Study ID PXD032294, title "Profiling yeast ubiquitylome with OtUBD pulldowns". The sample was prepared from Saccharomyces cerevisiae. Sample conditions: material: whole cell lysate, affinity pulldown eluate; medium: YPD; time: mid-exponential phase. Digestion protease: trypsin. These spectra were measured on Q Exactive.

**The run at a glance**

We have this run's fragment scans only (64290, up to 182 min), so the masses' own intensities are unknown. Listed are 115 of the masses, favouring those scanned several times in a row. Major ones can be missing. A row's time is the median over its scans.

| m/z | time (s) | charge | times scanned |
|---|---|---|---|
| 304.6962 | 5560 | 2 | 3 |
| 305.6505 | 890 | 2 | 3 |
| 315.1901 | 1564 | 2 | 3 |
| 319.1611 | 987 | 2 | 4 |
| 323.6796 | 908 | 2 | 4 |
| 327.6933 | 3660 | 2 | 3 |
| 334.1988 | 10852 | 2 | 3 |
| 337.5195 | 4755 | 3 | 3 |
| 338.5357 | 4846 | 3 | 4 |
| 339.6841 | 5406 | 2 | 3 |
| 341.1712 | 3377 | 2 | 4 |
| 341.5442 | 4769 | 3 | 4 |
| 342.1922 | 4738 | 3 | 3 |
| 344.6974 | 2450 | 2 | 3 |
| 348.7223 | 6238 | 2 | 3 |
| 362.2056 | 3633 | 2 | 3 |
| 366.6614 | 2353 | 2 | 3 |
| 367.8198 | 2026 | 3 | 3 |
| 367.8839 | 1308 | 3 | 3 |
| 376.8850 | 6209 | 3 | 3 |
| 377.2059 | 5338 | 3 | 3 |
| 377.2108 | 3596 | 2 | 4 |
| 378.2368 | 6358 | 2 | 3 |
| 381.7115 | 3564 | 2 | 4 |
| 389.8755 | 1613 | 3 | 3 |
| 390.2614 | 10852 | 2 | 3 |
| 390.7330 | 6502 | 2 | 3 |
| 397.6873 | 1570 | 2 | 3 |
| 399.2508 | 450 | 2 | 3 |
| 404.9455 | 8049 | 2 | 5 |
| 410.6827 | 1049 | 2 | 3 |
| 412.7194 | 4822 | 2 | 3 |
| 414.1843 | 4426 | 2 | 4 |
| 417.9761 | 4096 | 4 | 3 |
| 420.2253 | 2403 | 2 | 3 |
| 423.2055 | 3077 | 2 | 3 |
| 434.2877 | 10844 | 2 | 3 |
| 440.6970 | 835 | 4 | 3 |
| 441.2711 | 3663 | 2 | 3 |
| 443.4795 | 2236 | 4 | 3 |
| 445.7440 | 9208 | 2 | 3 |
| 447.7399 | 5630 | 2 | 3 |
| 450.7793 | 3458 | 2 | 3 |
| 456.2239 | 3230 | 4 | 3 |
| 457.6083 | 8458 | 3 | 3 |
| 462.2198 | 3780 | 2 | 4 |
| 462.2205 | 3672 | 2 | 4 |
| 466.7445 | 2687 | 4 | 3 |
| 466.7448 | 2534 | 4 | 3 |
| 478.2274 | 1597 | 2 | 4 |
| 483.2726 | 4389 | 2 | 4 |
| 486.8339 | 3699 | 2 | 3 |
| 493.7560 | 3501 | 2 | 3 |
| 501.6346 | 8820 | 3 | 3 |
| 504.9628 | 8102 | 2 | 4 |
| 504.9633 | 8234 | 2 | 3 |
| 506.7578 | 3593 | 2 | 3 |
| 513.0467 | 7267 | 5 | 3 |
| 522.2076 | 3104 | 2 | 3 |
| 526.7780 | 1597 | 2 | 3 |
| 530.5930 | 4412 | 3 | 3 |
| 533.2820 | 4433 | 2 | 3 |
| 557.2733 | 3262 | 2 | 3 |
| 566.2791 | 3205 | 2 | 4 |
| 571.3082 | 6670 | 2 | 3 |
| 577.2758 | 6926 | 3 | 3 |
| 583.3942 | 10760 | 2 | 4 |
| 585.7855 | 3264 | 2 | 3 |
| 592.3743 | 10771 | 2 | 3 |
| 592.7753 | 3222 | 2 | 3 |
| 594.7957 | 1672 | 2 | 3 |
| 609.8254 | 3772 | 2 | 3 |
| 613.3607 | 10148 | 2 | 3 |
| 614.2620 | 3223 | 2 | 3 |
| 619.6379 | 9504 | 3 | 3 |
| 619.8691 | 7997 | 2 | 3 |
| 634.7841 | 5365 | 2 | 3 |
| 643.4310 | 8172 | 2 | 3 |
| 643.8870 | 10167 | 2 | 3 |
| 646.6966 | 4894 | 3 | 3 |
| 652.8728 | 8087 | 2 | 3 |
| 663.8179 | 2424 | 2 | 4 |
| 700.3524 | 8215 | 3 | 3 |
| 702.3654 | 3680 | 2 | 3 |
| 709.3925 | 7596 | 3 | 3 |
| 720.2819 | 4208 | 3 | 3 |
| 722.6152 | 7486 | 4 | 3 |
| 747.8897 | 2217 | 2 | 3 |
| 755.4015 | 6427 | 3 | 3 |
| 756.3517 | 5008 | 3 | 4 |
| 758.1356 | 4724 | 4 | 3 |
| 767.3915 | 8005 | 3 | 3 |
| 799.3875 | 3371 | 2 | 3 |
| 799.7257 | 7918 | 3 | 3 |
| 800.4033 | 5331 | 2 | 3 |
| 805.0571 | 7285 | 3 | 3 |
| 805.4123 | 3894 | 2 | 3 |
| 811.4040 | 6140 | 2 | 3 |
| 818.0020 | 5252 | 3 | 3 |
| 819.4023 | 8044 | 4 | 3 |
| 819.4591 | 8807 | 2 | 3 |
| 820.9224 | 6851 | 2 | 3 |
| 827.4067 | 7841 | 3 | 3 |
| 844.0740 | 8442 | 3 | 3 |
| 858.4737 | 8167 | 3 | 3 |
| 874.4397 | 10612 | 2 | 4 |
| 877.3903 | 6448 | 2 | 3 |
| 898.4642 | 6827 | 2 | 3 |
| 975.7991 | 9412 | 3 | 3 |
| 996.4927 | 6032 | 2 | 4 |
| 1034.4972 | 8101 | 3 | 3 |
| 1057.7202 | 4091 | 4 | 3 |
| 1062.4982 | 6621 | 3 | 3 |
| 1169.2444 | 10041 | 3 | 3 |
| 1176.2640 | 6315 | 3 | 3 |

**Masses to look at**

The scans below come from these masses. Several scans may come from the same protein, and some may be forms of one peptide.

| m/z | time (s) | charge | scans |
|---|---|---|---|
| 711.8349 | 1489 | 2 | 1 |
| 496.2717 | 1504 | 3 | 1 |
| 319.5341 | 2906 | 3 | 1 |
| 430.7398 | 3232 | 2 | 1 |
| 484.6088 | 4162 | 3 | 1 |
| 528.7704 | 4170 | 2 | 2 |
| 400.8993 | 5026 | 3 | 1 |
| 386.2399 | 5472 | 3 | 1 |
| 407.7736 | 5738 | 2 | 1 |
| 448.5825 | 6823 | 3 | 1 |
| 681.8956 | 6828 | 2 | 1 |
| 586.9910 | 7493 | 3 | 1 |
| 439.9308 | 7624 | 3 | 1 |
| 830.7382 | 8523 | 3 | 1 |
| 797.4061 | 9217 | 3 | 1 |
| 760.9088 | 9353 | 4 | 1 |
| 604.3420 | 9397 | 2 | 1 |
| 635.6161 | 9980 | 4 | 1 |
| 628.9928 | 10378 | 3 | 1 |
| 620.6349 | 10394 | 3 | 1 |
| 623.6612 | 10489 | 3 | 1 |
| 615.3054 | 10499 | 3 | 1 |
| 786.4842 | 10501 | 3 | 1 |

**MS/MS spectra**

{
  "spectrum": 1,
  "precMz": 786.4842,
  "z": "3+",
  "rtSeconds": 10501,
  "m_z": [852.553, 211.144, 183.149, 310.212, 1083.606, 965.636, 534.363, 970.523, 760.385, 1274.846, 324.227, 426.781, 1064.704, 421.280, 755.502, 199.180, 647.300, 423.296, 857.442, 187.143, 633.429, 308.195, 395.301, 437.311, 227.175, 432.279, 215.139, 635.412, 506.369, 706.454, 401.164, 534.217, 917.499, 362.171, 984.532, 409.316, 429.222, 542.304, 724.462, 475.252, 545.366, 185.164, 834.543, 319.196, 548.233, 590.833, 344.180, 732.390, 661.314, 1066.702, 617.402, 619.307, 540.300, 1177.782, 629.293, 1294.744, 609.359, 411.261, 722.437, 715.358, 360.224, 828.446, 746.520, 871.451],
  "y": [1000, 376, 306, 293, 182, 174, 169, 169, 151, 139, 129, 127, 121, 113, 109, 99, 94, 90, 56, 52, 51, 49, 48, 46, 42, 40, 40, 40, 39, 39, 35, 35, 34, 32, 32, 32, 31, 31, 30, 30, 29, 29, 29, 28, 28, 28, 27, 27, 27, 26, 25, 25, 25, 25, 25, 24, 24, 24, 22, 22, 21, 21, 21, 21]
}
Peak identities: 319.20: y3 | 432.28: y4 | 545.37: y5 | 755.50: y7 | 852.55: y8 | 426.78: y8++ | 965.64: y9 | 1064.70: y10 | 1177.78: y11 | 1274.85: y12 | 227.18: b2 | 661.31: b6 | 760.39: b7 | 857.44: b8 | 970.52: b9 | 1083.61: b10 | 834.54: y8-H2O | 199.18: a2 | 732.39: a7 | 183.15: internal-PL-CO | 187.14: internal-IT-CO | 211.14: internal-PL | 215.14: internal-IT | 308.20: internal-IPP | 310.21: internal-VPL | 324.23: internal-PLL | 362.17: internal-DFV | 401.16: internal-LGDD | 421.28: internal-PLLP | 423.30: internal-VPLL | 437.31: internal-LLPI | 534.36: internal-PLLPI | 617.40: internal-PIVIPP | 633.43: internal-PLLPIV | 635.41: internal-PPLLIT
Likeliest peptide: ILGDDFVPLLPIVIPPLLITAK
Reliability: 0.99
Other possibilities: n/a
From: Importin subunit beta-3 (PSE1, P32337)

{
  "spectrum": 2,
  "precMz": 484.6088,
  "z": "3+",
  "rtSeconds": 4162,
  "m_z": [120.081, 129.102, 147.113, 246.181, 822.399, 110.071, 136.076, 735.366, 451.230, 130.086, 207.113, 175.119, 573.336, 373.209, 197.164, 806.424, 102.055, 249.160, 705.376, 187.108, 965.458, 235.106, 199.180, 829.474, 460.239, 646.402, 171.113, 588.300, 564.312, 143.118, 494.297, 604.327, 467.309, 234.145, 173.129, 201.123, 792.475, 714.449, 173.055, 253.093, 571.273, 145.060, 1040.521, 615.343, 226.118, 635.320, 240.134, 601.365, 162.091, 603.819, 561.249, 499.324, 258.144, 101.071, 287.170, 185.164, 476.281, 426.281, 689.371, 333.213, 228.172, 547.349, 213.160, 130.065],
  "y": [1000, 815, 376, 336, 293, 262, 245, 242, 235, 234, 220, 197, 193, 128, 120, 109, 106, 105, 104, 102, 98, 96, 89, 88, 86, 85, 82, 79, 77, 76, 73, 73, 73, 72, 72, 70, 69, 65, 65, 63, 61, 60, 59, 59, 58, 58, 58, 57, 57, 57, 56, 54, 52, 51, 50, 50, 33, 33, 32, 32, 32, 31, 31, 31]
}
Peak identities: 147.11: y1 | 246.18: y2 | 604.33: y5 | 705.38: y6 | 806.42: y7 | 1040.52: y9 | 499.32: b5 | 603.82: b11++ | 129.10: y1-H2O | 130.09: y1-NH3 | 228.17: y2-H2O | 240.13: internal-GLS-H2O | 258.14: internal-GLS | 120.08: imm. F
Likeliest peptide: KIGLSFTTDKDVK
Reliability: 0.99
Other possibilities: n/a
From: Dolichyl-diphosphooligosaccharide--protein glycosyltransferase subunit WBP1 (WBP1, P33767)
Likely also present: FSFQSPEK, 2+, precursor 485.24. Ions: 235.11: b2 | 373.21: y3 | 460.24: y4 | 588.30: y5 | 735.37: y6 | 822.40: y7

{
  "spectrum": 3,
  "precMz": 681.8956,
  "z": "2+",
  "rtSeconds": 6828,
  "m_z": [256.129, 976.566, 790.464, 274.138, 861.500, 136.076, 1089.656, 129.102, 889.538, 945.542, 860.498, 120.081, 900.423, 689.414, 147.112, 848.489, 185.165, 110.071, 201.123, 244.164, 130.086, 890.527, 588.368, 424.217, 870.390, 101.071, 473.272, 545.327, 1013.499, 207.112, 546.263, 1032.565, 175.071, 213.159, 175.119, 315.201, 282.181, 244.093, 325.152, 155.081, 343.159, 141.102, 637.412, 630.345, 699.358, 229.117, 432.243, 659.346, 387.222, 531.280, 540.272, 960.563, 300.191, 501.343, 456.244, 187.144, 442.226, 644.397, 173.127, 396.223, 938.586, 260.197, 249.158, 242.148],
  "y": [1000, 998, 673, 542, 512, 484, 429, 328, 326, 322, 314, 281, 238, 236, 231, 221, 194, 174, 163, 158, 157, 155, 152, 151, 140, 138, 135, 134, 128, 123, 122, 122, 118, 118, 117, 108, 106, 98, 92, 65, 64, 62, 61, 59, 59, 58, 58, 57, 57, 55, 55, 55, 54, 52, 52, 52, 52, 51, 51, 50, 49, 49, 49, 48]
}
Peak identities: 147.11: y1 | 260.20: y2 | 501.34: y4 | 588.37: y5 | 689.41: y6 | 790.46: y7 | 889.54: y8 | 976.57: y9 | 1089.66: y10 | 545.33: y10++ | 175.07: b2 | 274.14: b3 | 387.22: b4 | 129.10: y1-H2O | 130.09: y1-NH3 | 256.13: b3-H2O | 456.24: b5-H2O | 173.13: internal-LS-CO | 185.17: internal-VL-CO | 201.12: internal-LS | 213.16: internal-VL | 242.15: internal-QL | 282.18: internal-SVL-H2O | 300.19: internal-SVL | 101.07: imm. Q
Likeliest peptide: SSVLSVTTSQLIK
Reliability: 0.99
Other possibilities: n/a
From: Ribosomal lysine N-methyltransferase 4 (RKM4, Q12504)

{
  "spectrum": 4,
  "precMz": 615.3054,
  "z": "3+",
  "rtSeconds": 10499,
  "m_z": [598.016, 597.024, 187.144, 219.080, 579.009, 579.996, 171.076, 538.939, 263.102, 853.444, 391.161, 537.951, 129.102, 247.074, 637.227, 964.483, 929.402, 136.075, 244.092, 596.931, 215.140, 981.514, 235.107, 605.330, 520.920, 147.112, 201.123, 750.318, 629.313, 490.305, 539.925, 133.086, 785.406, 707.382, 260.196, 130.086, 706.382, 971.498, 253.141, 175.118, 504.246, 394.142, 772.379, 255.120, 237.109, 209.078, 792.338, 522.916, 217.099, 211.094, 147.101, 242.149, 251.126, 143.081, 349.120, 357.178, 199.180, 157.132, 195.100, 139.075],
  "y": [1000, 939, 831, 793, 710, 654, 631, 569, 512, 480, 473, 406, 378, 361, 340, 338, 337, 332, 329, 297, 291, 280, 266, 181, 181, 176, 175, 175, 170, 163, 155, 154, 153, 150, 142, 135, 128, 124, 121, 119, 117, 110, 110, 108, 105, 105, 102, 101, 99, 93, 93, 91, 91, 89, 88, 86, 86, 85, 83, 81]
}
Peak identities: 147.11: y1 | 260.20: y2 | 490.31: y4 | 605.33: y5 | 706.38: y6 | 853.44: y7 | 981.51: y8 | 247.07: b2 | 394.14: b3 | 637.23: b5 | 750.32: b6 | 129.10: y1-H2O | 130.09: y1-NH3 | 964.48: y8-NH3 | 219.08: a2 | 357.18: internal-DQI | 391.16: internal-FDQ | 504.25: internal-FDQI
Likeliest peptide: DMFDQIIQFTDMVIK
Reliability: 0.99
Other possibilities: n/a
From: Importin subunit beta-3 (PSE1, P32337)

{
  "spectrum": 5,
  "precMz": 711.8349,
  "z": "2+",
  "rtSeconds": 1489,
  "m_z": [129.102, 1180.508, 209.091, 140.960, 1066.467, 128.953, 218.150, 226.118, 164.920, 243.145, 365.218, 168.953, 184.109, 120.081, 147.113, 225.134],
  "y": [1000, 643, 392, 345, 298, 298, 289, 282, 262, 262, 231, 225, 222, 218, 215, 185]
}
Peak identities: 147.11: y1 | 218.15: y2 | 365.22: y3 | 243.15: b2 | 129.10: y1-H2O | 225.13: b2-H2O | 226.12: b2-NH3 | 120.08: imm. F
Likeliest peptide: NKNQDSNQEFAK
Reliability: 0.90
Other possibilities: n/a
From: Dolichyl-diphosphooligosaccharide--protein glycosyltransferase subunit WBP1 (WBP1, P33767)

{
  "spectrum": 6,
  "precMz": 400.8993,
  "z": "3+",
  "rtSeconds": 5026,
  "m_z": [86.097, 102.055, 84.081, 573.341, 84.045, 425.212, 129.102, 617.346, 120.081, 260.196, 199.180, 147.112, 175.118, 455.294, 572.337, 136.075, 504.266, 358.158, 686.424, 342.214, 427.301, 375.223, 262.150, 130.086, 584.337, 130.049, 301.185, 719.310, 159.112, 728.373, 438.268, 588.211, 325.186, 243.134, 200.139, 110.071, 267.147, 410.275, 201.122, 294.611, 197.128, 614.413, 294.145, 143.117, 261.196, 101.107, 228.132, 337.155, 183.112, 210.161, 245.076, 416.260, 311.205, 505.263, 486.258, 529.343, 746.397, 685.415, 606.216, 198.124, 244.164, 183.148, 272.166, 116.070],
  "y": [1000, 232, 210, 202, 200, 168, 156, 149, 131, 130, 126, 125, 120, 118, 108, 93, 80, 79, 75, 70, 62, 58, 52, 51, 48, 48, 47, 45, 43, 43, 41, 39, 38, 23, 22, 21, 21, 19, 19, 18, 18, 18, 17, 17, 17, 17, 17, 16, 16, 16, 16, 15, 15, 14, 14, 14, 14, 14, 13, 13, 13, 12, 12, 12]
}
Peak identities: 147.11: y1 | 260.20: y2 | 375.22: y3 | 504.27: y4 | 617.35: y5 | 746.40: y6 | 342.21: b3 | 455.29: b4 | 584.34: b5 | 129.10: y1-H2O | 130.09: y1-NH3 | 486.26: y4-H2O | 728.37: y6-H2O | 210.16: b2-H2O | 325.19: b3-NH3 | 438.27: b4-NH3 | 101.11: a1 | 427.30: a4 | 200.14: internal-NI-CO | 228.13: internal-NI | 243.13: internal-IE | 245.08: internal-ED | 358.16: internal-LED | 84.05: imm. E-H2O | 84.08: imm. K-NH3 | 86.10: imm. L/I | 102.06: imm. E
Likeliest peptide: KVNIELEDLK
Reliability: 0.99
Other possibilities: n/a
From: AP-1 complex subunit mu-1-I (APM1, Q00776)

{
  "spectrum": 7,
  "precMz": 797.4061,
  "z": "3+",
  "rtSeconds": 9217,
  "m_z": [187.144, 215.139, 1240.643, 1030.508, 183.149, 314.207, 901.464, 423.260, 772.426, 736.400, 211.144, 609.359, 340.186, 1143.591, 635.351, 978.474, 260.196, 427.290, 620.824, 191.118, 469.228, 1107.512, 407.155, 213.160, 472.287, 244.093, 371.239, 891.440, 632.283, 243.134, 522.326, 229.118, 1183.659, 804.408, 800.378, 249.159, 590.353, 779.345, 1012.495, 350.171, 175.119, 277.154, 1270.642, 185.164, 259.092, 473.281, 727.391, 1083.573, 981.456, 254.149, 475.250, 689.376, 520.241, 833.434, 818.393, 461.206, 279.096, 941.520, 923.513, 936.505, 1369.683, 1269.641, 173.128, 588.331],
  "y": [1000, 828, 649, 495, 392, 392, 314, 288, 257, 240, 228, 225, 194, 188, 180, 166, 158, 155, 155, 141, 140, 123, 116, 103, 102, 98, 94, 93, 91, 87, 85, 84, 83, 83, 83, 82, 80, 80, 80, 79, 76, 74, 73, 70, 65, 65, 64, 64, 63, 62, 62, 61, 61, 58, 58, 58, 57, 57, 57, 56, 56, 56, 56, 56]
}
Peak identities: 260.20: y2 | 423.26: y3 | 522.33: y4 | 609.36: y5 | 772.43: y6 | 901.46: y7 | 1030.51: y8 | 1143.59: y9 | 1240.64: y10 | 620.82: y10++ | 1369.68: y11 | 215.14: b2 | 314.21: b3 | 427.29: b4 | 590.35: b5 | 833.43: b7 | 1012.50: y8-H2O | 187.14: a2 | 183.15: internal-PL-CO | 185.16: internal-LV-CO | 211.14: internal-PL | 213.16: internal-LV | 243.13: internal-LE | 244.09: internal-DQ | 249.16: internal-LY-CO | 259.09: internal-EE | 277.15: internal-LY | 279.10: internal-YD | 340.19: internal-EPL | 350.17: internal-YSV | 407.16: internal-YDQ | 469.23: internal-EPLE | 520.24: internal-LYDQ
Likeliest peptide: TLVLYDQSTEPLEEYSVYLK
Reliability: 0.99
Other possibilities: n/a
From: Dolichyl-diphosphooligosaccharide--protein glycosyltransferase subunit WBP1 (WBP1, P33767)

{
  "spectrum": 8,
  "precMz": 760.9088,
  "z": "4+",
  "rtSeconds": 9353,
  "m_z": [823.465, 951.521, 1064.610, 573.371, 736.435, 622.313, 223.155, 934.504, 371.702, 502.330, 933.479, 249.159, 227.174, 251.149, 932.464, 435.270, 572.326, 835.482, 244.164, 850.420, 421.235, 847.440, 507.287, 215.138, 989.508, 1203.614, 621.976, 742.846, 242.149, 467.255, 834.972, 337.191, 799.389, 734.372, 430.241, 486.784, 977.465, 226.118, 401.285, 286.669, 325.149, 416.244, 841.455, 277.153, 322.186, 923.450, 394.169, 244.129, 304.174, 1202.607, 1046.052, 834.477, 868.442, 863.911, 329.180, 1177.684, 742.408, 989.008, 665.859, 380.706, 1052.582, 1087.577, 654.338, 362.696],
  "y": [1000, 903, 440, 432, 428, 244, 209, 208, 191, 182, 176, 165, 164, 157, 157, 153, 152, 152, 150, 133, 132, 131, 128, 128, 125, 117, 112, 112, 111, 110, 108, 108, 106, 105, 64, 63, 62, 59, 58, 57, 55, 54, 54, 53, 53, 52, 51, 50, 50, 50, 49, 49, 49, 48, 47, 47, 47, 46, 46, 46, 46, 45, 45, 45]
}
Peak identities: 401.29: y3 | 502.33: y4 | 573.37: y5 | 736.44: y6 | 823.47: y7 | 951.52: y8 | 1064.61: y9 | 1177.68: y10 | 251.15: b2 | 322.19: b3 | 435.27: b4 | 572.33: b5 | 286.67: b5++ | 337.19: b6++ | 380.71: b7++ | 430.24: b8++ | 486.78: b9++ | 1087.58: b10 | 1202.61: b11 | 665.86: b12++ | 932.46: b17++ | 621.98: b17+++ | 989.01: b18++ | 934.50: y8-NH3 | 467.26: y8-H2O++ | 847.44: y15-NH3++ | 304.17: b3-H2O | 742.41: b7-H2O | 371.70: b7-H2O++ | 841.46: b8-H2O | 421.24: b8-H2O++ | 923.45: b17-H2O++ | 223.16: a2 | 215.14: internal-TL | 227.17: internal-LL | 242.15: internal-LQ | 244.13: internal-DK | 329.18: internal-LQS | 622.31: b17+++ M+1
Likeliest peptide: HIAIHTSVLDDKVSAM(ox)ELLQSYATLLR
Reliability: 0.99
Other possibilities: n/a
From: Importin subunit beta-3 (PSE1, P32337)

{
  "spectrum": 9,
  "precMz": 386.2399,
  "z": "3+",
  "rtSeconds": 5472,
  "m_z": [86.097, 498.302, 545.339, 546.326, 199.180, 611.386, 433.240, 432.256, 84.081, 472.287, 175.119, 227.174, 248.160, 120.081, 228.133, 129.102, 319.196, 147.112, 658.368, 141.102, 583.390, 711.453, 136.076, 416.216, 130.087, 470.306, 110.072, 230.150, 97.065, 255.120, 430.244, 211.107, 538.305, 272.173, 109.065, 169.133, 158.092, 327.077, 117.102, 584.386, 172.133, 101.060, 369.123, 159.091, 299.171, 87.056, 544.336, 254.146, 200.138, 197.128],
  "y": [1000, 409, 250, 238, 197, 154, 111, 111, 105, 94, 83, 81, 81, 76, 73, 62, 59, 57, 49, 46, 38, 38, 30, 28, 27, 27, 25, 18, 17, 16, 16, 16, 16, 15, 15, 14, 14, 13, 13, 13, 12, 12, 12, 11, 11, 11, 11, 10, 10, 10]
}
Peak identities: 147.11: y1 | 248.16: y2 | 319.20: y3 | 433.24: y4 | 546.33: y5 | 498.30: b4 | 611.39: b5 | 129.10: y1-H2O | 130.09: y1-NH3 | 230.15: y2-H2O | 416.22: y4-NH3 | 470.31: a4 | 583.39: a5 | 199.18: internal-LI-CO | 200.14: internal-LN-CO | 227.17: internal-LI | 228.13: internal-LN | 299.17: internal-LNA | 84.08: imm. K-NH3 | 86.10: imm. L/I | 87.06: imm. N
Likeliest peptide: RLDLILNATK
Reliability: 0.99
Other possibilities: n/a
From: Glutamine-dependent NAD(+) synthetase (QNS1, P38795)

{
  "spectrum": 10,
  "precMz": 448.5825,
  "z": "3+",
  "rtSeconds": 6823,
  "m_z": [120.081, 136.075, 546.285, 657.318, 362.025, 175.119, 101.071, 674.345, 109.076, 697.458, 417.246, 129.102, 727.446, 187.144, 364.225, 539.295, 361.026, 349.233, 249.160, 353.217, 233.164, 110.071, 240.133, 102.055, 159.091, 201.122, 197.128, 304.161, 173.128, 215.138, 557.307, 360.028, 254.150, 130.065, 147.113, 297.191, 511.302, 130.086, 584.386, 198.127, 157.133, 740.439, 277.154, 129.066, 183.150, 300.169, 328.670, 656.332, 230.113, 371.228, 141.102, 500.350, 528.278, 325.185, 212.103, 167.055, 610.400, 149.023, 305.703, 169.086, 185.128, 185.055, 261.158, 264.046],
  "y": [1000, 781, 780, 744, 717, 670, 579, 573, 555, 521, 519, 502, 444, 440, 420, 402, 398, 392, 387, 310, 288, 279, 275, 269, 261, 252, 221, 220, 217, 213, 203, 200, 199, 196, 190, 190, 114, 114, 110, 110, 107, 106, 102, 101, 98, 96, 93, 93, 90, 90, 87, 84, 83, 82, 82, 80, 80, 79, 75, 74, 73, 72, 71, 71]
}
Peak identities: 175.12: y1 | 304.16: y2 | 417.25: y3 | 546.29: y4 | 674.35: y5 | 371.23: b3 | 557.31: b4 | 528.28: y4-H2O | 656.33: y5-H2O | 657.32: y5-NH3 | 328.67: y5-H2O++ | 240.13: b2-H2O | 353.22: b3-H2O | 539.30: b4-H2O | 102.06: a1 | 101.07: imm. Q | 159.09: imm. W
Likeliest peptide: EKLWIQELER
Reliability: 0.99
Other possibilities: n/a
From: Respiratory supercomplex factor 1, mitochondrial (RCF1, Q03713)

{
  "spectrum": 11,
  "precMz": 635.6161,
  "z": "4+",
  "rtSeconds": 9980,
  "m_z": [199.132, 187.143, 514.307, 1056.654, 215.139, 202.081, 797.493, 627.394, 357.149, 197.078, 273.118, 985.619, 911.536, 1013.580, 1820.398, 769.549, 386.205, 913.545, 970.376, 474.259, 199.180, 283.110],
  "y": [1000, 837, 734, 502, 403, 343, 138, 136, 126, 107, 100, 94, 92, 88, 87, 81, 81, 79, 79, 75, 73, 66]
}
Peak identities: 514.31: y4 | 627.39: y5 | 797.49: y7 | 911.54: y8 | 913.55: y16++ | 202.08: b2 | 273.12: b3 | 386.21: b4 | 1013.58: b19++
Likeliest peptide: NSALQSLNALKDLFLNGLLPNRK
Reliability: 0.90
Other possibilities: n/a
From: Ribosome biogenesis protein MAK21 (MAK21, Q12176)

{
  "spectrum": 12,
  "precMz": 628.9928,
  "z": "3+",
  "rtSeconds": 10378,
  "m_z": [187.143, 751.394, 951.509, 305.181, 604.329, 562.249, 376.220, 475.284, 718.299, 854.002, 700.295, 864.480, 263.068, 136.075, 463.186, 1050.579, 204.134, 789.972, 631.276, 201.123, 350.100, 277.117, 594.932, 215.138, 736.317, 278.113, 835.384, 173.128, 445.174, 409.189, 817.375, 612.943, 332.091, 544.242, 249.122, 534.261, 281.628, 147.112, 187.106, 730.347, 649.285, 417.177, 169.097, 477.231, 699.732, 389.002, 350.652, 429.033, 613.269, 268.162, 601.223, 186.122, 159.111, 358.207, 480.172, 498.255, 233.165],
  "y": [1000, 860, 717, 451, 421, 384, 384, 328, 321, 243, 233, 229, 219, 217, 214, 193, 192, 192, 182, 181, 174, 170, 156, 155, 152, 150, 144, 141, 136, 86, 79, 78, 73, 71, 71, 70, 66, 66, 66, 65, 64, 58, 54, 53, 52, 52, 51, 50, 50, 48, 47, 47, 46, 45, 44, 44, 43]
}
Peak identities: 147.11: y1 | 204.13: y2 | 305.18: y3 | 376.22: y4 | 475.28: y5 | 604.33: y6 | 751.39: y7 | 864.48: y8 | 951.51: y9 | 1050.58: y10 | 263.07: b2 | 350.10: b3 | 463.19: b4 | 562.25: b5 | 649.29: b6 | 736.32: b7 | 835.38: b8 | 186.12: y2-H2O | 187.11: y2-NH3 | 358.21: y4-H2O | 332.09: b3-H2O | 445.17: b4-H2O | 498.26: b5-CH4SO | 544.24: b5-H2O | 631.28: b6-H2O | 718.30: b7-H2O | 817.38: b8-H2O | 534.26: a5 | 173.13: internal-SL-CO | 201.12: internal-SL | 249.12: internal-FE-CO | 277.12: internal-FE | 477.23: internal-SLFE
Likeliest peptide: M(ox)DSLVSSVVSLFEVATGK
Reliability: 0.99
Other possibilities: n/a
From: Glutamine-dependent NAD(+) synthetase (QNS1, P38795)

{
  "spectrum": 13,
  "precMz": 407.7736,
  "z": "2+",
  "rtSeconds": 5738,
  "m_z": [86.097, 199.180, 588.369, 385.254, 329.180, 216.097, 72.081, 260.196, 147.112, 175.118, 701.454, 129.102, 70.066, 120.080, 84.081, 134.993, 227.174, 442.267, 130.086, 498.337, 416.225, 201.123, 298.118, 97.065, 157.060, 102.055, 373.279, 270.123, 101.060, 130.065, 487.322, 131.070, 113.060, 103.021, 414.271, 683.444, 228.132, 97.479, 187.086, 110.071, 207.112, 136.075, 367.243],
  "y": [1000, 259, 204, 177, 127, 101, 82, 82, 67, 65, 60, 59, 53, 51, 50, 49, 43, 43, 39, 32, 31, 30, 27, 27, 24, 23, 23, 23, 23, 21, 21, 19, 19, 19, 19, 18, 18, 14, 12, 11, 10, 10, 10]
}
Peak identities: 147.11: y1 | 260.20: y2 | 373.28: y3 | 487.32: y4 | 588.37: y5 | 701.45: y6 | 227.17: b2 | 442.27: b4 | 129.10: y1-H2O | 130.09: y1-NH3 | 683.44: y6-H2O | 199.18: a2 | 414.27: a4 | 216.10: internal-TN | 228.13: internal-NI | 329.18: internal-LTN | 84.08: imm. K-NH3 | 86.10: imm. L/I
Likeliest peptide: LLTNILK
Reliability: 0.55
Other possibilities: LLTNIIK, 0.30; LITNILK, 0.10
These differ only by I and L, which have the same mass.
From: Ribosomal lysine N-methyltransferase 4 (RKM4, Q12504) (or a close relative)

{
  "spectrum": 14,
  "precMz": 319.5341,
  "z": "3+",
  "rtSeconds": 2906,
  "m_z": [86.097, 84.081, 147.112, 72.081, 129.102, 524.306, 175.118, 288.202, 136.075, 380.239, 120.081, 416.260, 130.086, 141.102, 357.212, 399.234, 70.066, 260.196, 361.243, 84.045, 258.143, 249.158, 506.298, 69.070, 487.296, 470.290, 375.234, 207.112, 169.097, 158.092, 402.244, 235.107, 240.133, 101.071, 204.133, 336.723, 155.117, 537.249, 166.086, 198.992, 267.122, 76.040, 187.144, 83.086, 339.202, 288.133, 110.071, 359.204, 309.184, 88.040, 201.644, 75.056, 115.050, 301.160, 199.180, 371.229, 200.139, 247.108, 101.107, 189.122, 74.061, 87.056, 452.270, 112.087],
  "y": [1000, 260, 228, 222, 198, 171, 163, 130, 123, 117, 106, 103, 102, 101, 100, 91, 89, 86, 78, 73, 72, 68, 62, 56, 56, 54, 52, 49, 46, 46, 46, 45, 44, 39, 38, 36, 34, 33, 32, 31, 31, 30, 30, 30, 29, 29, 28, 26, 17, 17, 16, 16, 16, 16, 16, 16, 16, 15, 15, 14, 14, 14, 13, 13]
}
Peak identities: 175.12: y1 | 288.20: y2 | 416.26: y3 | 487.30: y4 | 258.14: b2 | 357.21: b3 | 470.29: b4 | 158.09: y1-NH3 | 399.23: y3-NH3 | 240.13: b2-H2O | 339.20: b3-H2O | 524.31: b5-NH3 | 101.11: a1 | 72.08: imm. V | 84.05: imm. E-H2O | 84.08: imm. K-NH3 | 86.10: imm. L/I | 101.07: imm. Q | 112.09: imm. R-NH3
Likeliest peptide: KEVLAQIR
Reliability: 0.99
Other possibilities: n/a
From: Importin subunit beta-3 (PSE1, P32337)

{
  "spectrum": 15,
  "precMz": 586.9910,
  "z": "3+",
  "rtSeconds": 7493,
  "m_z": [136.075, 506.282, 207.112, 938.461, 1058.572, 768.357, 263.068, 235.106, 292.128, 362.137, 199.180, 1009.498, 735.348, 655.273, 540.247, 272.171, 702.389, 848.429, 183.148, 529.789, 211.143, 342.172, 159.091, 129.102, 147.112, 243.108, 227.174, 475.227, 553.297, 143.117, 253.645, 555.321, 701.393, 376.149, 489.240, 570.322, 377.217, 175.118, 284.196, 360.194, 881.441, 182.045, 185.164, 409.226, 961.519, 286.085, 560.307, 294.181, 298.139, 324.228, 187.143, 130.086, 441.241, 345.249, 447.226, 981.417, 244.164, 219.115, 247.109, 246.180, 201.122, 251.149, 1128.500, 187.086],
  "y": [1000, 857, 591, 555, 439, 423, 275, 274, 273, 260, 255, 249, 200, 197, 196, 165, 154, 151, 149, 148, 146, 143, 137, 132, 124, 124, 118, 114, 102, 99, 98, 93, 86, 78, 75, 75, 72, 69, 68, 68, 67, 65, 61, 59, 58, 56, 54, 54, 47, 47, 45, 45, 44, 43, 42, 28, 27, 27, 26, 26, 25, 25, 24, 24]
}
Peak identities: 175.12: y1 | 272.17: y2 | 409.23: y3 | 506.28: y4 | 253.65: y4++ | 735.35: y6 | 848.43: y7 | 961.52: y8 | 1058.57: y9 | 529.79: y9++ | 227.17: b2 | 489.24: b4 | 701.39: b6 | 199.18: a2 | 324.23: internal-IPL | 360.19: internal-M(ox)VI | 362.14: internal-DM(ox)V | 553.30: internal-PLIND
Likeliest peptide: ILDM(ox)VIPLINDPHPR
Reliability: 0.99
Other possibilities: n/a
From: Importin subunit beta-3 (PSE1, P32337)

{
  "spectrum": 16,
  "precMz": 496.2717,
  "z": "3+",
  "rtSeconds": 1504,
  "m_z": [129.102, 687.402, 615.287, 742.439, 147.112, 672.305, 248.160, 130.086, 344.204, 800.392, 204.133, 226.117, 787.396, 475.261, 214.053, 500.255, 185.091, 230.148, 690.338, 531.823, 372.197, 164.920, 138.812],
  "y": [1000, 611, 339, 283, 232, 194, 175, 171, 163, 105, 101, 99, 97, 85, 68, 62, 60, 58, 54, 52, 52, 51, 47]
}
Peak identities: 147.11: y1 | 248.16: y2 | 687.40: y6 | 344.20: y6++ | 372.20: b3 | 500.26: b4 | 615.29: b5 | 672.31: b6 | 800.39: b7 | 129.10: y1-H2O | 130.09: y1-NH3 | 230.15: y2-H2O | 226.12: internal-PQ
Likeliest peptide: RSQQDGKPQITTK
Reliability: 0.99
Other possibilities: n/a
From: Bud site selection protein RAX1 (RAX1, Q08760)

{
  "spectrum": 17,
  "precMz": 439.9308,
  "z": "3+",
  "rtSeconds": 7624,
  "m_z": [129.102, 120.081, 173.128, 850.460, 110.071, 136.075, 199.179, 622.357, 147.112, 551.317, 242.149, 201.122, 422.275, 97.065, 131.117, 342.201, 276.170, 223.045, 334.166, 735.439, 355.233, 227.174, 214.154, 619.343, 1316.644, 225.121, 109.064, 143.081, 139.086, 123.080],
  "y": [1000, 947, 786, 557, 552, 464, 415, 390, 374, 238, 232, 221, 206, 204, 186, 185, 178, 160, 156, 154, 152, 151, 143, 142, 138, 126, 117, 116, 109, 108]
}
Peak identities: 147.11: y1 | 422.28: y3 | 551.32: y4 | 622.36: y5 | 735.44: y6 | 850.46: y7 | 242.15: b2 | 355.23: b3 | 129.10: y1-H2O | 225.12: b2-NH3 | 214.15: a2 | 342.20: internal-LLD | 120.08: imm. F
Likeliest peptide: IQLLDIAEFKK
Reliability: 0.99
Other possibilities: n/a
From: Protein LIN1 (LIN1, P38852)

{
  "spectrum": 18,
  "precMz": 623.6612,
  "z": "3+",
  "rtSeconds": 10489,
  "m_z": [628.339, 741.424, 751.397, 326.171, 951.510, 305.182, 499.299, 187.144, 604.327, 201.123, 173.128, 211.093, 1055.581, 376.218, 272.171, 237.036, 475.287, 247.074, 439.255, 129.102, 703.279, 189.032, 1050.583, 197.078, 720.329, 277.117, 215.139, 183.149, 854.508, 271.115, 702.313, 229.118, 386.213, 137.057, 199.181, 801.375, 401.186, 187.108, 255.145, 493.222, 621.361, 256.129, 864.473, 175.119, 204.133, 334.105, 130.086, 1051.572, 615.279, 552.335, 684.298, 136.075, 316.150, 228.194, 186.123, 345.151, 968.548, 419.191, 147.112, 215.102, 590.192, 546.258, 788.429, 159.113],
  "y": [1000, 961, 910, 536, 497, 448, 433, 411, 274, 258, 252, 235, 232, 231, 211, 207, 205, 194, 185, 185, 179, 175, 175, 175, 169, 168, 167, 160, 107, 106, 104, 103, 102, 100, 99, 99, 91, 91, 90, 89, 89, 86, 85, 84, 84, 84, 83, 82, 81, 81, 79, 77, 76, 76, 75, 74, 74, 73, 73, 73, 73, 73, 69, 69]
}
Compared with scan 12, the neutral mass is about 15.99 Da lighter. Shared peaks include scan 12's y3, y4, y5, y6, y7, y8, y9 and y10. Moved by the same mass: scan 12's b2 to 247.07, b3 to 334.11, b5 to 546.26, b7 to 720.33.
Peak identities: 147.11: y1 | 204.13: y2 | 305.18: y3 | 376.22: y4 | 475.29: y5 | 604.33: y6 | 751.40: y7 | 864.47: y8 | 951.51: y9 | 1050.58: y10 | 247.07: b2 | 334.11: b3 | 546.26: b5 | 720.33: b7 | 129.10: y1-H2O | 130.09: y1-NH3 | 186.12: y2-H2O | 187.11: y2-NH3 | 615.28: b6-H2O | 702.31: b7-H2O | 801.38: b8-H2O | 316.15: internal-DSL
Likeliest peptide: MDSLVSSVVSLFEVATGK
Reliability: 0.99
Other possibilities: n/a
From: Glutamine-dependent NAD(+) synthetase (QNS1, P38795)

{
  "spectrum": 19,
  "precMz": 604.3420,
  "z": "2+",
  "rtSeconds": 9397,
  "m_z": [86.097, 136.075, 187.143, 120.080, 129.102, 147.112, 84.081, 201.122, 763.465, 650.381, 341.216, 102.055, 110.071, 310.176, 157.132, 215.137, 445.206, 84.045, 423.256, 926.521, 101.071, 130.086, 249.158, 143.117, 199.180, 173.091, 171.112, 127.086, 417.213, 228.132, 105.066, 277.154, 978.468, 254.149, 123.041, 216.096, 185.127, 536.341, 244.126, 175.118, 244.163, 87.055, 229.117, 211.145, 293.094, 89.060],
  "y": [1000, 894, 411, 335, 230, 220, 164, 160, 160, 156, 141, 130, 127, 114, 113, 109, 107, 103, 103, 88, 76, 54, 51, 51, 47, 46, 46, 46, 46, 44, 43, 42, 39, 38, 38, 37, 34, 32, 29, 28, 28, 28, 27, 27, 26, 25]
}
Peak identities: 147.11: y1 | 310.18: y2 | 423.26: y3 | 536.34: y4 | 650.38: y5 | 763.47: y6 | 926.52: y7 | 445.21: b4 | 129.10: y1-H2O | 130.09: y1-NH3 | 84.05: a1 | 254.15: a3 | 417.21: a4 | 143.12: internal-GI-CO | 171.11: internal-GI | 228.13: internal-LN | 249.16: internal-IY-CO | 277.15: internal-IY | 341.22: internal-LNL | 84.08: imm. K-NH3 | 86.10: imm. L/I | 87.06: imm. N | 101.07: imm. Q | 136.08: imm. Y
Likeliest peptide: (pyro)-QGIYLNLLYK
Reliability: 0.99
Other possibilities: n/a
From: Ribosome biogenesis protein MAK21 (MAK21, Q12176)

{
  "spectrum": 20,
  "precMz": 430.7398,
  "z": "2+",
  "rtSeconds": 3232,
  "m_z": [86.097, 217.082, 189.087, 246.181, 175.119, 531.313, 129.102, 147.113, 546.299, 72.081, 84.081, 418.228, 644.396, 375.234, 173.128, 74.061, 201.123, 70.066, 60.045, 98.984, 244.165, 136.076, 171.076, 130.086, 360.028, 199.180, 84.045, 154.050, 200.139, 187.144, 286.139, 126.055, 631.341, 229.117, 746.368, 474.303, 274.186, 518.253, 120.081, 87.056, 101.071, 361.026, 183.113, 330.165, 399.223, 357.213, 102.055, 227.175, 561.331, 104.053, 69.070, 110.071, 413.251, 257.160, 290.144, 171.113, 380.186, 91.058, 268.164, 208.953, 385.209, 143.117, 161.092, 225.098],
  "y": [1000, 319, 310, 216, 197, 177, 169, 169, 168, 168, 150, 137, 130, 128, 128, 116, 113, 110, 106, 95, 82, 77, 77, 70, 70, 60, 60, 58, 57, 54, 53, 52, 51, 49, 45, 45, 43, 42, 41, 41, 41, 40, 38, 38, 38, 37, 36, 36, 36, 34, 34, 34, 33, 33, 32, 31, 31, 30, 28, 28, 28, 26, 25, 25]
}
Peak identities: 147.11: y1 | 246.18: y2 | 418.23: y4 | 531.31: y5 | 644.40: y6 | 217.08: b2 | 330.17: b3 | 129.10: y1-H2O | 130.09: y1-NH3 | 60.05: a1 | 189.09: a2 | 143.12: internal-IG-CO | 171.11: internal-IG | 199.18: internal-II-CO | 227.18: internal-II | 286.14: internal-IGD | 385.21: internal-IGDV | 399.22: internal-IIGD | 72.08: imm. V | 84.05: imm. E-H2O | 84.08: imm. K-NH3 | 86.10: imm. L/I | 102.06: imm. E
Likeliest peptide: SEIIGDVK
Reliability: 0.99
Other possibilities: n/a
From: AP-1 complex subunit mu-1-I (APM1, Q00776)

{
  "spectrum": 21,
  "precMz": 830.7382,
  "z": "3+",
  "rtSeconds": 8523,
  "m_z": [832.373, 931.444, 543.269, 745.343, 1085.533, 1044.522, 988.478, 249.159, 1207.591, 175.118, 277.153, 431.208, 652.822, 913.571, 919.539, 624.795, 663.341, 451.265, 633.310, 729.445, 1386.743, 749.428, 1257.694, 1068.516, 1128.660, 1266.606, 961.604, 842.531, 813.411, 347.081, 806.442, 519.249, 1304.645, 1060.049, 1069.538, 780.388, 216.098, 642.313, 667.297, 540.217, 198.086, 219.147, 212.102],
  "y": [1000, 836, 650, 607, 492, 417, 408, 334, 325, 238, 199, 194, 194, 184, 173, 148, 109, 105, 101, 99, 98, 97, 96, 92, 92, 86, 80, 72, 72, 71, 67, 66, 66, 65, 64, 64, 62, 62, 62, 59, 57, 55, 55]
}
Peak identities: 175.12: y1 | 519.25: y4 | 745.34: y6 | 832.37: y7 | 931.44: y8 | 1044.52: y9 | 1207.59: y10 | 749.43: b7 | 806.44: b8 | 919.54: b9 | 1068.52: b10 | 642.31: b12++ | 780.39: b14++ | 451.27: b9-H2O++ | 1266.61: b12-NH3 | 633.31: b12-H2O++ | 198.09: internal-NT-H2O | 216.10: internal-NT | 249.16: internal-YL-CO | 277.15: internal-YL
Likeliest peptide: QLLHSAVGLC(mmts)NTYLVSPEQSER
Reliability: 0.99
Other possibilities: n/a
From: Bud site selection protein RAX1 (RAX1, Q08760)

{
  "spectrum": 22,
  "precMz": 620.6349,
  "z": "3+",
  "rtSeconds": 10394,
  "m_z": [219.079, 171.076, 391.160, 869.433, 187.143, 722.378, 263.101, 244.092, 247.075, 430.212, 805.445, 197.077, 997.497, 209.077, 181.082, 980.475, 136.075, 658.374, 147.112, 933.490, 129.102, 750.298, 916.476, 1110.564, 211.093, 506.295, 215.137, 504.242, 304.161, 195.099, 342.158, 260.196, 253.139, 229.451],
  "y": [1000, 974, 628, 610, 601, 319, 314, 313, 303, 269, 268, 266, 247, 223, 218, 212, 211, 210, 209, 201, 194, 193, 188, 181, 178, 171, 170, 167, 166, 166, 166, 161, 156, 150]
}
Compared with scan 4, this peptide measures about 15.99 Da heavier. The peaks in common include scan 4's b2, y1 and y2. Moved by the same mass: that scan's y4 to 506.30, y6 to 722.38, y7 to 869.43, y8 to 997.50.
Peak identities: 147.11: y1 | 260.20: y2 | 506.30: y4 | 722.38: y6 | 869.43: y7 | 997.50: y8 | 247.08: b2 | 750.30: b6 | 129.10: y1-H2O | 658.37: y6-CH4SO | 805.45: y7-CH4SO | 980.48: y8-NH3 | 219.08: a2 | 391.16: internal-FDQ | 504.24: internal-FDQI
Likeliest peptide: DMFDQIIQFTDM(ox)VIK
Reliability: 0.99
Other possibilities: n/a
From: Importin subunit beta-3 (PSE1, P32337)

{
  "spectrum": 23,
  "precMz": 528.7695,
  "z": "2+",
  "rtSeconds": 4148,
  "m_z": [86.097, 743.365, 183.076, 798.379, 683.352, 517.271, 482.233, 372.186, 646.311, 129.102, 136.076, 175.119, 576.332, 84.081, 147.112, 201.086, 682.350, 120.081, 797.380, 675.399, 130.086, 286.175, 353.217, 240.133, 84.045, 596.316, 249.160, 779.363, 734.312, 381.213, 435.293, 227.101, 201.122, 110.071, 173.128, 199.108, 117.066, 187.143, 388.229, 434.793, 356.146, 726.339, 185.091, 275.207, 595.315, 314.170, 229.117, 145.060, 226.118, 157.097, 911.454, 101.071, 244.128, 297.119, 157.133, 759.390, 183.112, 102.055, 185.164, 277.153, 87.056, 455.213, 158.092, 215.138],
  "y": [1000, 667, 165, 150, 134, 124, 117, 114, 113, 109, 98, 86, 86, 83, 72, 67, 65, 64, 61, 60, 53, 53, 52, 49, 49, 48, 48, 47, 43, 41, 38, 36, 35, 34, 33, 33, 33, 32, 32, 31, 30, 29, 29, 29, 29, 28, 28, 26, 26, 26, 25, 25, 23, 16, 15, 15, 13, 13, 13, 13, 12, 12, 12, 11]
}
Peak identities: 175.12: y1 | 388.23: y3 | 517.27: y4 | 646.31: y5 | 743.37: y6 | 372.19: y6++ | 201.09: b2 | 314.17: b3 | 158.09: y1-NH3 | 726.34: y6-NH3 | 183.08: b2-H2O | 102.06: a1 | 286.18: a3 | 199.11: internal-PE-CO | 201.12: internal-EV-CO | 227.10: internal-PE | 229.12: internal-EV | 356.15: internal-PEE | 455.21: internal-PEEV | 84.05: imm. E-H2O | 86.10: imm. L/I | 87.06: imm. N
Likeliest peptide: (ac)-SALPEEVNR
Reliability: 0.99
Other possibilities: n/a
From: Importin subunit beta-3 (PSE1, P32337)

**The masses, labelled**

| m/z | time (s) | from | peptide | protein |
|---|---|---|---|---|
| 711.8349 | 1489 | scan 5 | NKNQDSNQEFAK | WBP1 |
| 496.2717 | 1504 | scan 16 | RSQQDGKPQITTK | RAX1 |
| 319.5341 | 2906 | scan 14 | KEVLAQIR | PSE1 |
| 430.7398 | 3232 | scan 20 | SEIIGDVK | APM1 |
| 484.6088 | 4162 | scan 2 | KIGLSFTTDKDVK | WBP1 |
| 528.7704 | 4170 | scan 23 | (ac)-SALPEEVNR | PSE1 |
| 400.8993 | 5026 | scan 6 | KVNIELEDLK | APM1 |
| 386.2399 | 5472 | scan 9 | RLDLILNATK | QNS1 |
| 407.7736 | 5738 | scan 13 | LLTNILK (I or L uncertain) | RKM4 (or a close relative) |
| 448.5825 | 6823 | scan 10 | EKLWIQELER | RCF1 |
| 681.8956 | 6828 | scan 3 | SSVLSVTTSQLIK | RKM4 |
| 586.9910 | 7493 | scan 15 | ILDM(ox)VIPLINDPHPR | PSE1 |
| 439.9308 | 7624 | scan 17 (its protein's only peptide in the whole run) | IQLLDIAEFKK | LIN1 (rests on one peptide) |
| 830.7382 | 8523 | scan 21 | QLLHSAVGLC(mmts)NTYLVSPEQSER | RAX1 |
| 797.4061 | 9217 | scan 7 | TLVLYDQSTEPLEEYSVYLK | WBP1 |
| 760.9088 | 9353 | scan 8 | HIAIHTSVLDDKVSAM(ox)ELLQSYATLLR | PSE1 |
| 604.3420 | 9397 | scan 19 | (pyro)-QGIYLNLLYK | MAK21 |
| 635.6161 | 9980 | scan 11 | NSALQSLNALKDLFLNGLLPNRK | MAK21 |
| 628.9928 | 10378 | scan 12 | M(ox)DSLVSSVVSLFEVATGK | QNS1 |
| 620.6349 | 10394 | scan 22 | DMFDQIIQFTDM(ox)VIK | PSE1 |
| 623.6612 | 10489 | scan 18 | MDSLVSSVVSLFEVATGK | QNS1 |
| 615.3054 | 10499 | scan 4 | DMFDQIIQFTDMVIK | PSE1 |
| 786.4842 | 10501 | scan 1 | ILGDDFVPLLPIVIPPLLITAK | PSE1 |

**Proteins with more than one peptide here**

- Scans 1, 4, 8, 14, 15, 22 and 23: 6 peptides of Importin subunit beta-3 (PSE1, P32337). These scans cover residues 2-10, 96-103, 259-273, 409-423, 612-633 and 664-690 of its 1089 residues.
- Scans 2, 5 and 7: 3 peptides of Dolichyl-diphosphooligosaccharide--protein glycosyltransferase subunit WBP1 (WBP1, P33767). These scans cover residues 26-45, 240-251 and 361-373 of its 430 residues.
- Scans 3 and 13: 2 peptides of Ribosomal lysine N-methyltransferase 4 (RKM4, Q12504). These scans cover residues 59-71 and 470-476 of its 494 residues. 1 of the peptides could also come from a close relative.
- Scans 6 and 20: 2 peptides of AP-1 complex subunit mu-1-I (APM1, Q00776). These scans cover residues 199-206 and 267-276 of its 475 residues.
- Scans 9, 12 and 18: 2 peptides of Glutamine-dependent NAD(+) synthetase (QNS1, P38795). These scans cover residues 212-221 and 452-469 of its 714 residues.
- Scans 11 and 19: 2 peptides of Ribosome biogenesis protein MAK21 (MAK21, Q12176). These scans cover residues 318-340 and 637-646 of its 1025 residues.
- Scans 16 and 21: 2 peptides of Bud site selection protein RAX1 (RAX1, Q08760). These scans cover residues 166-200 of its 435 residues.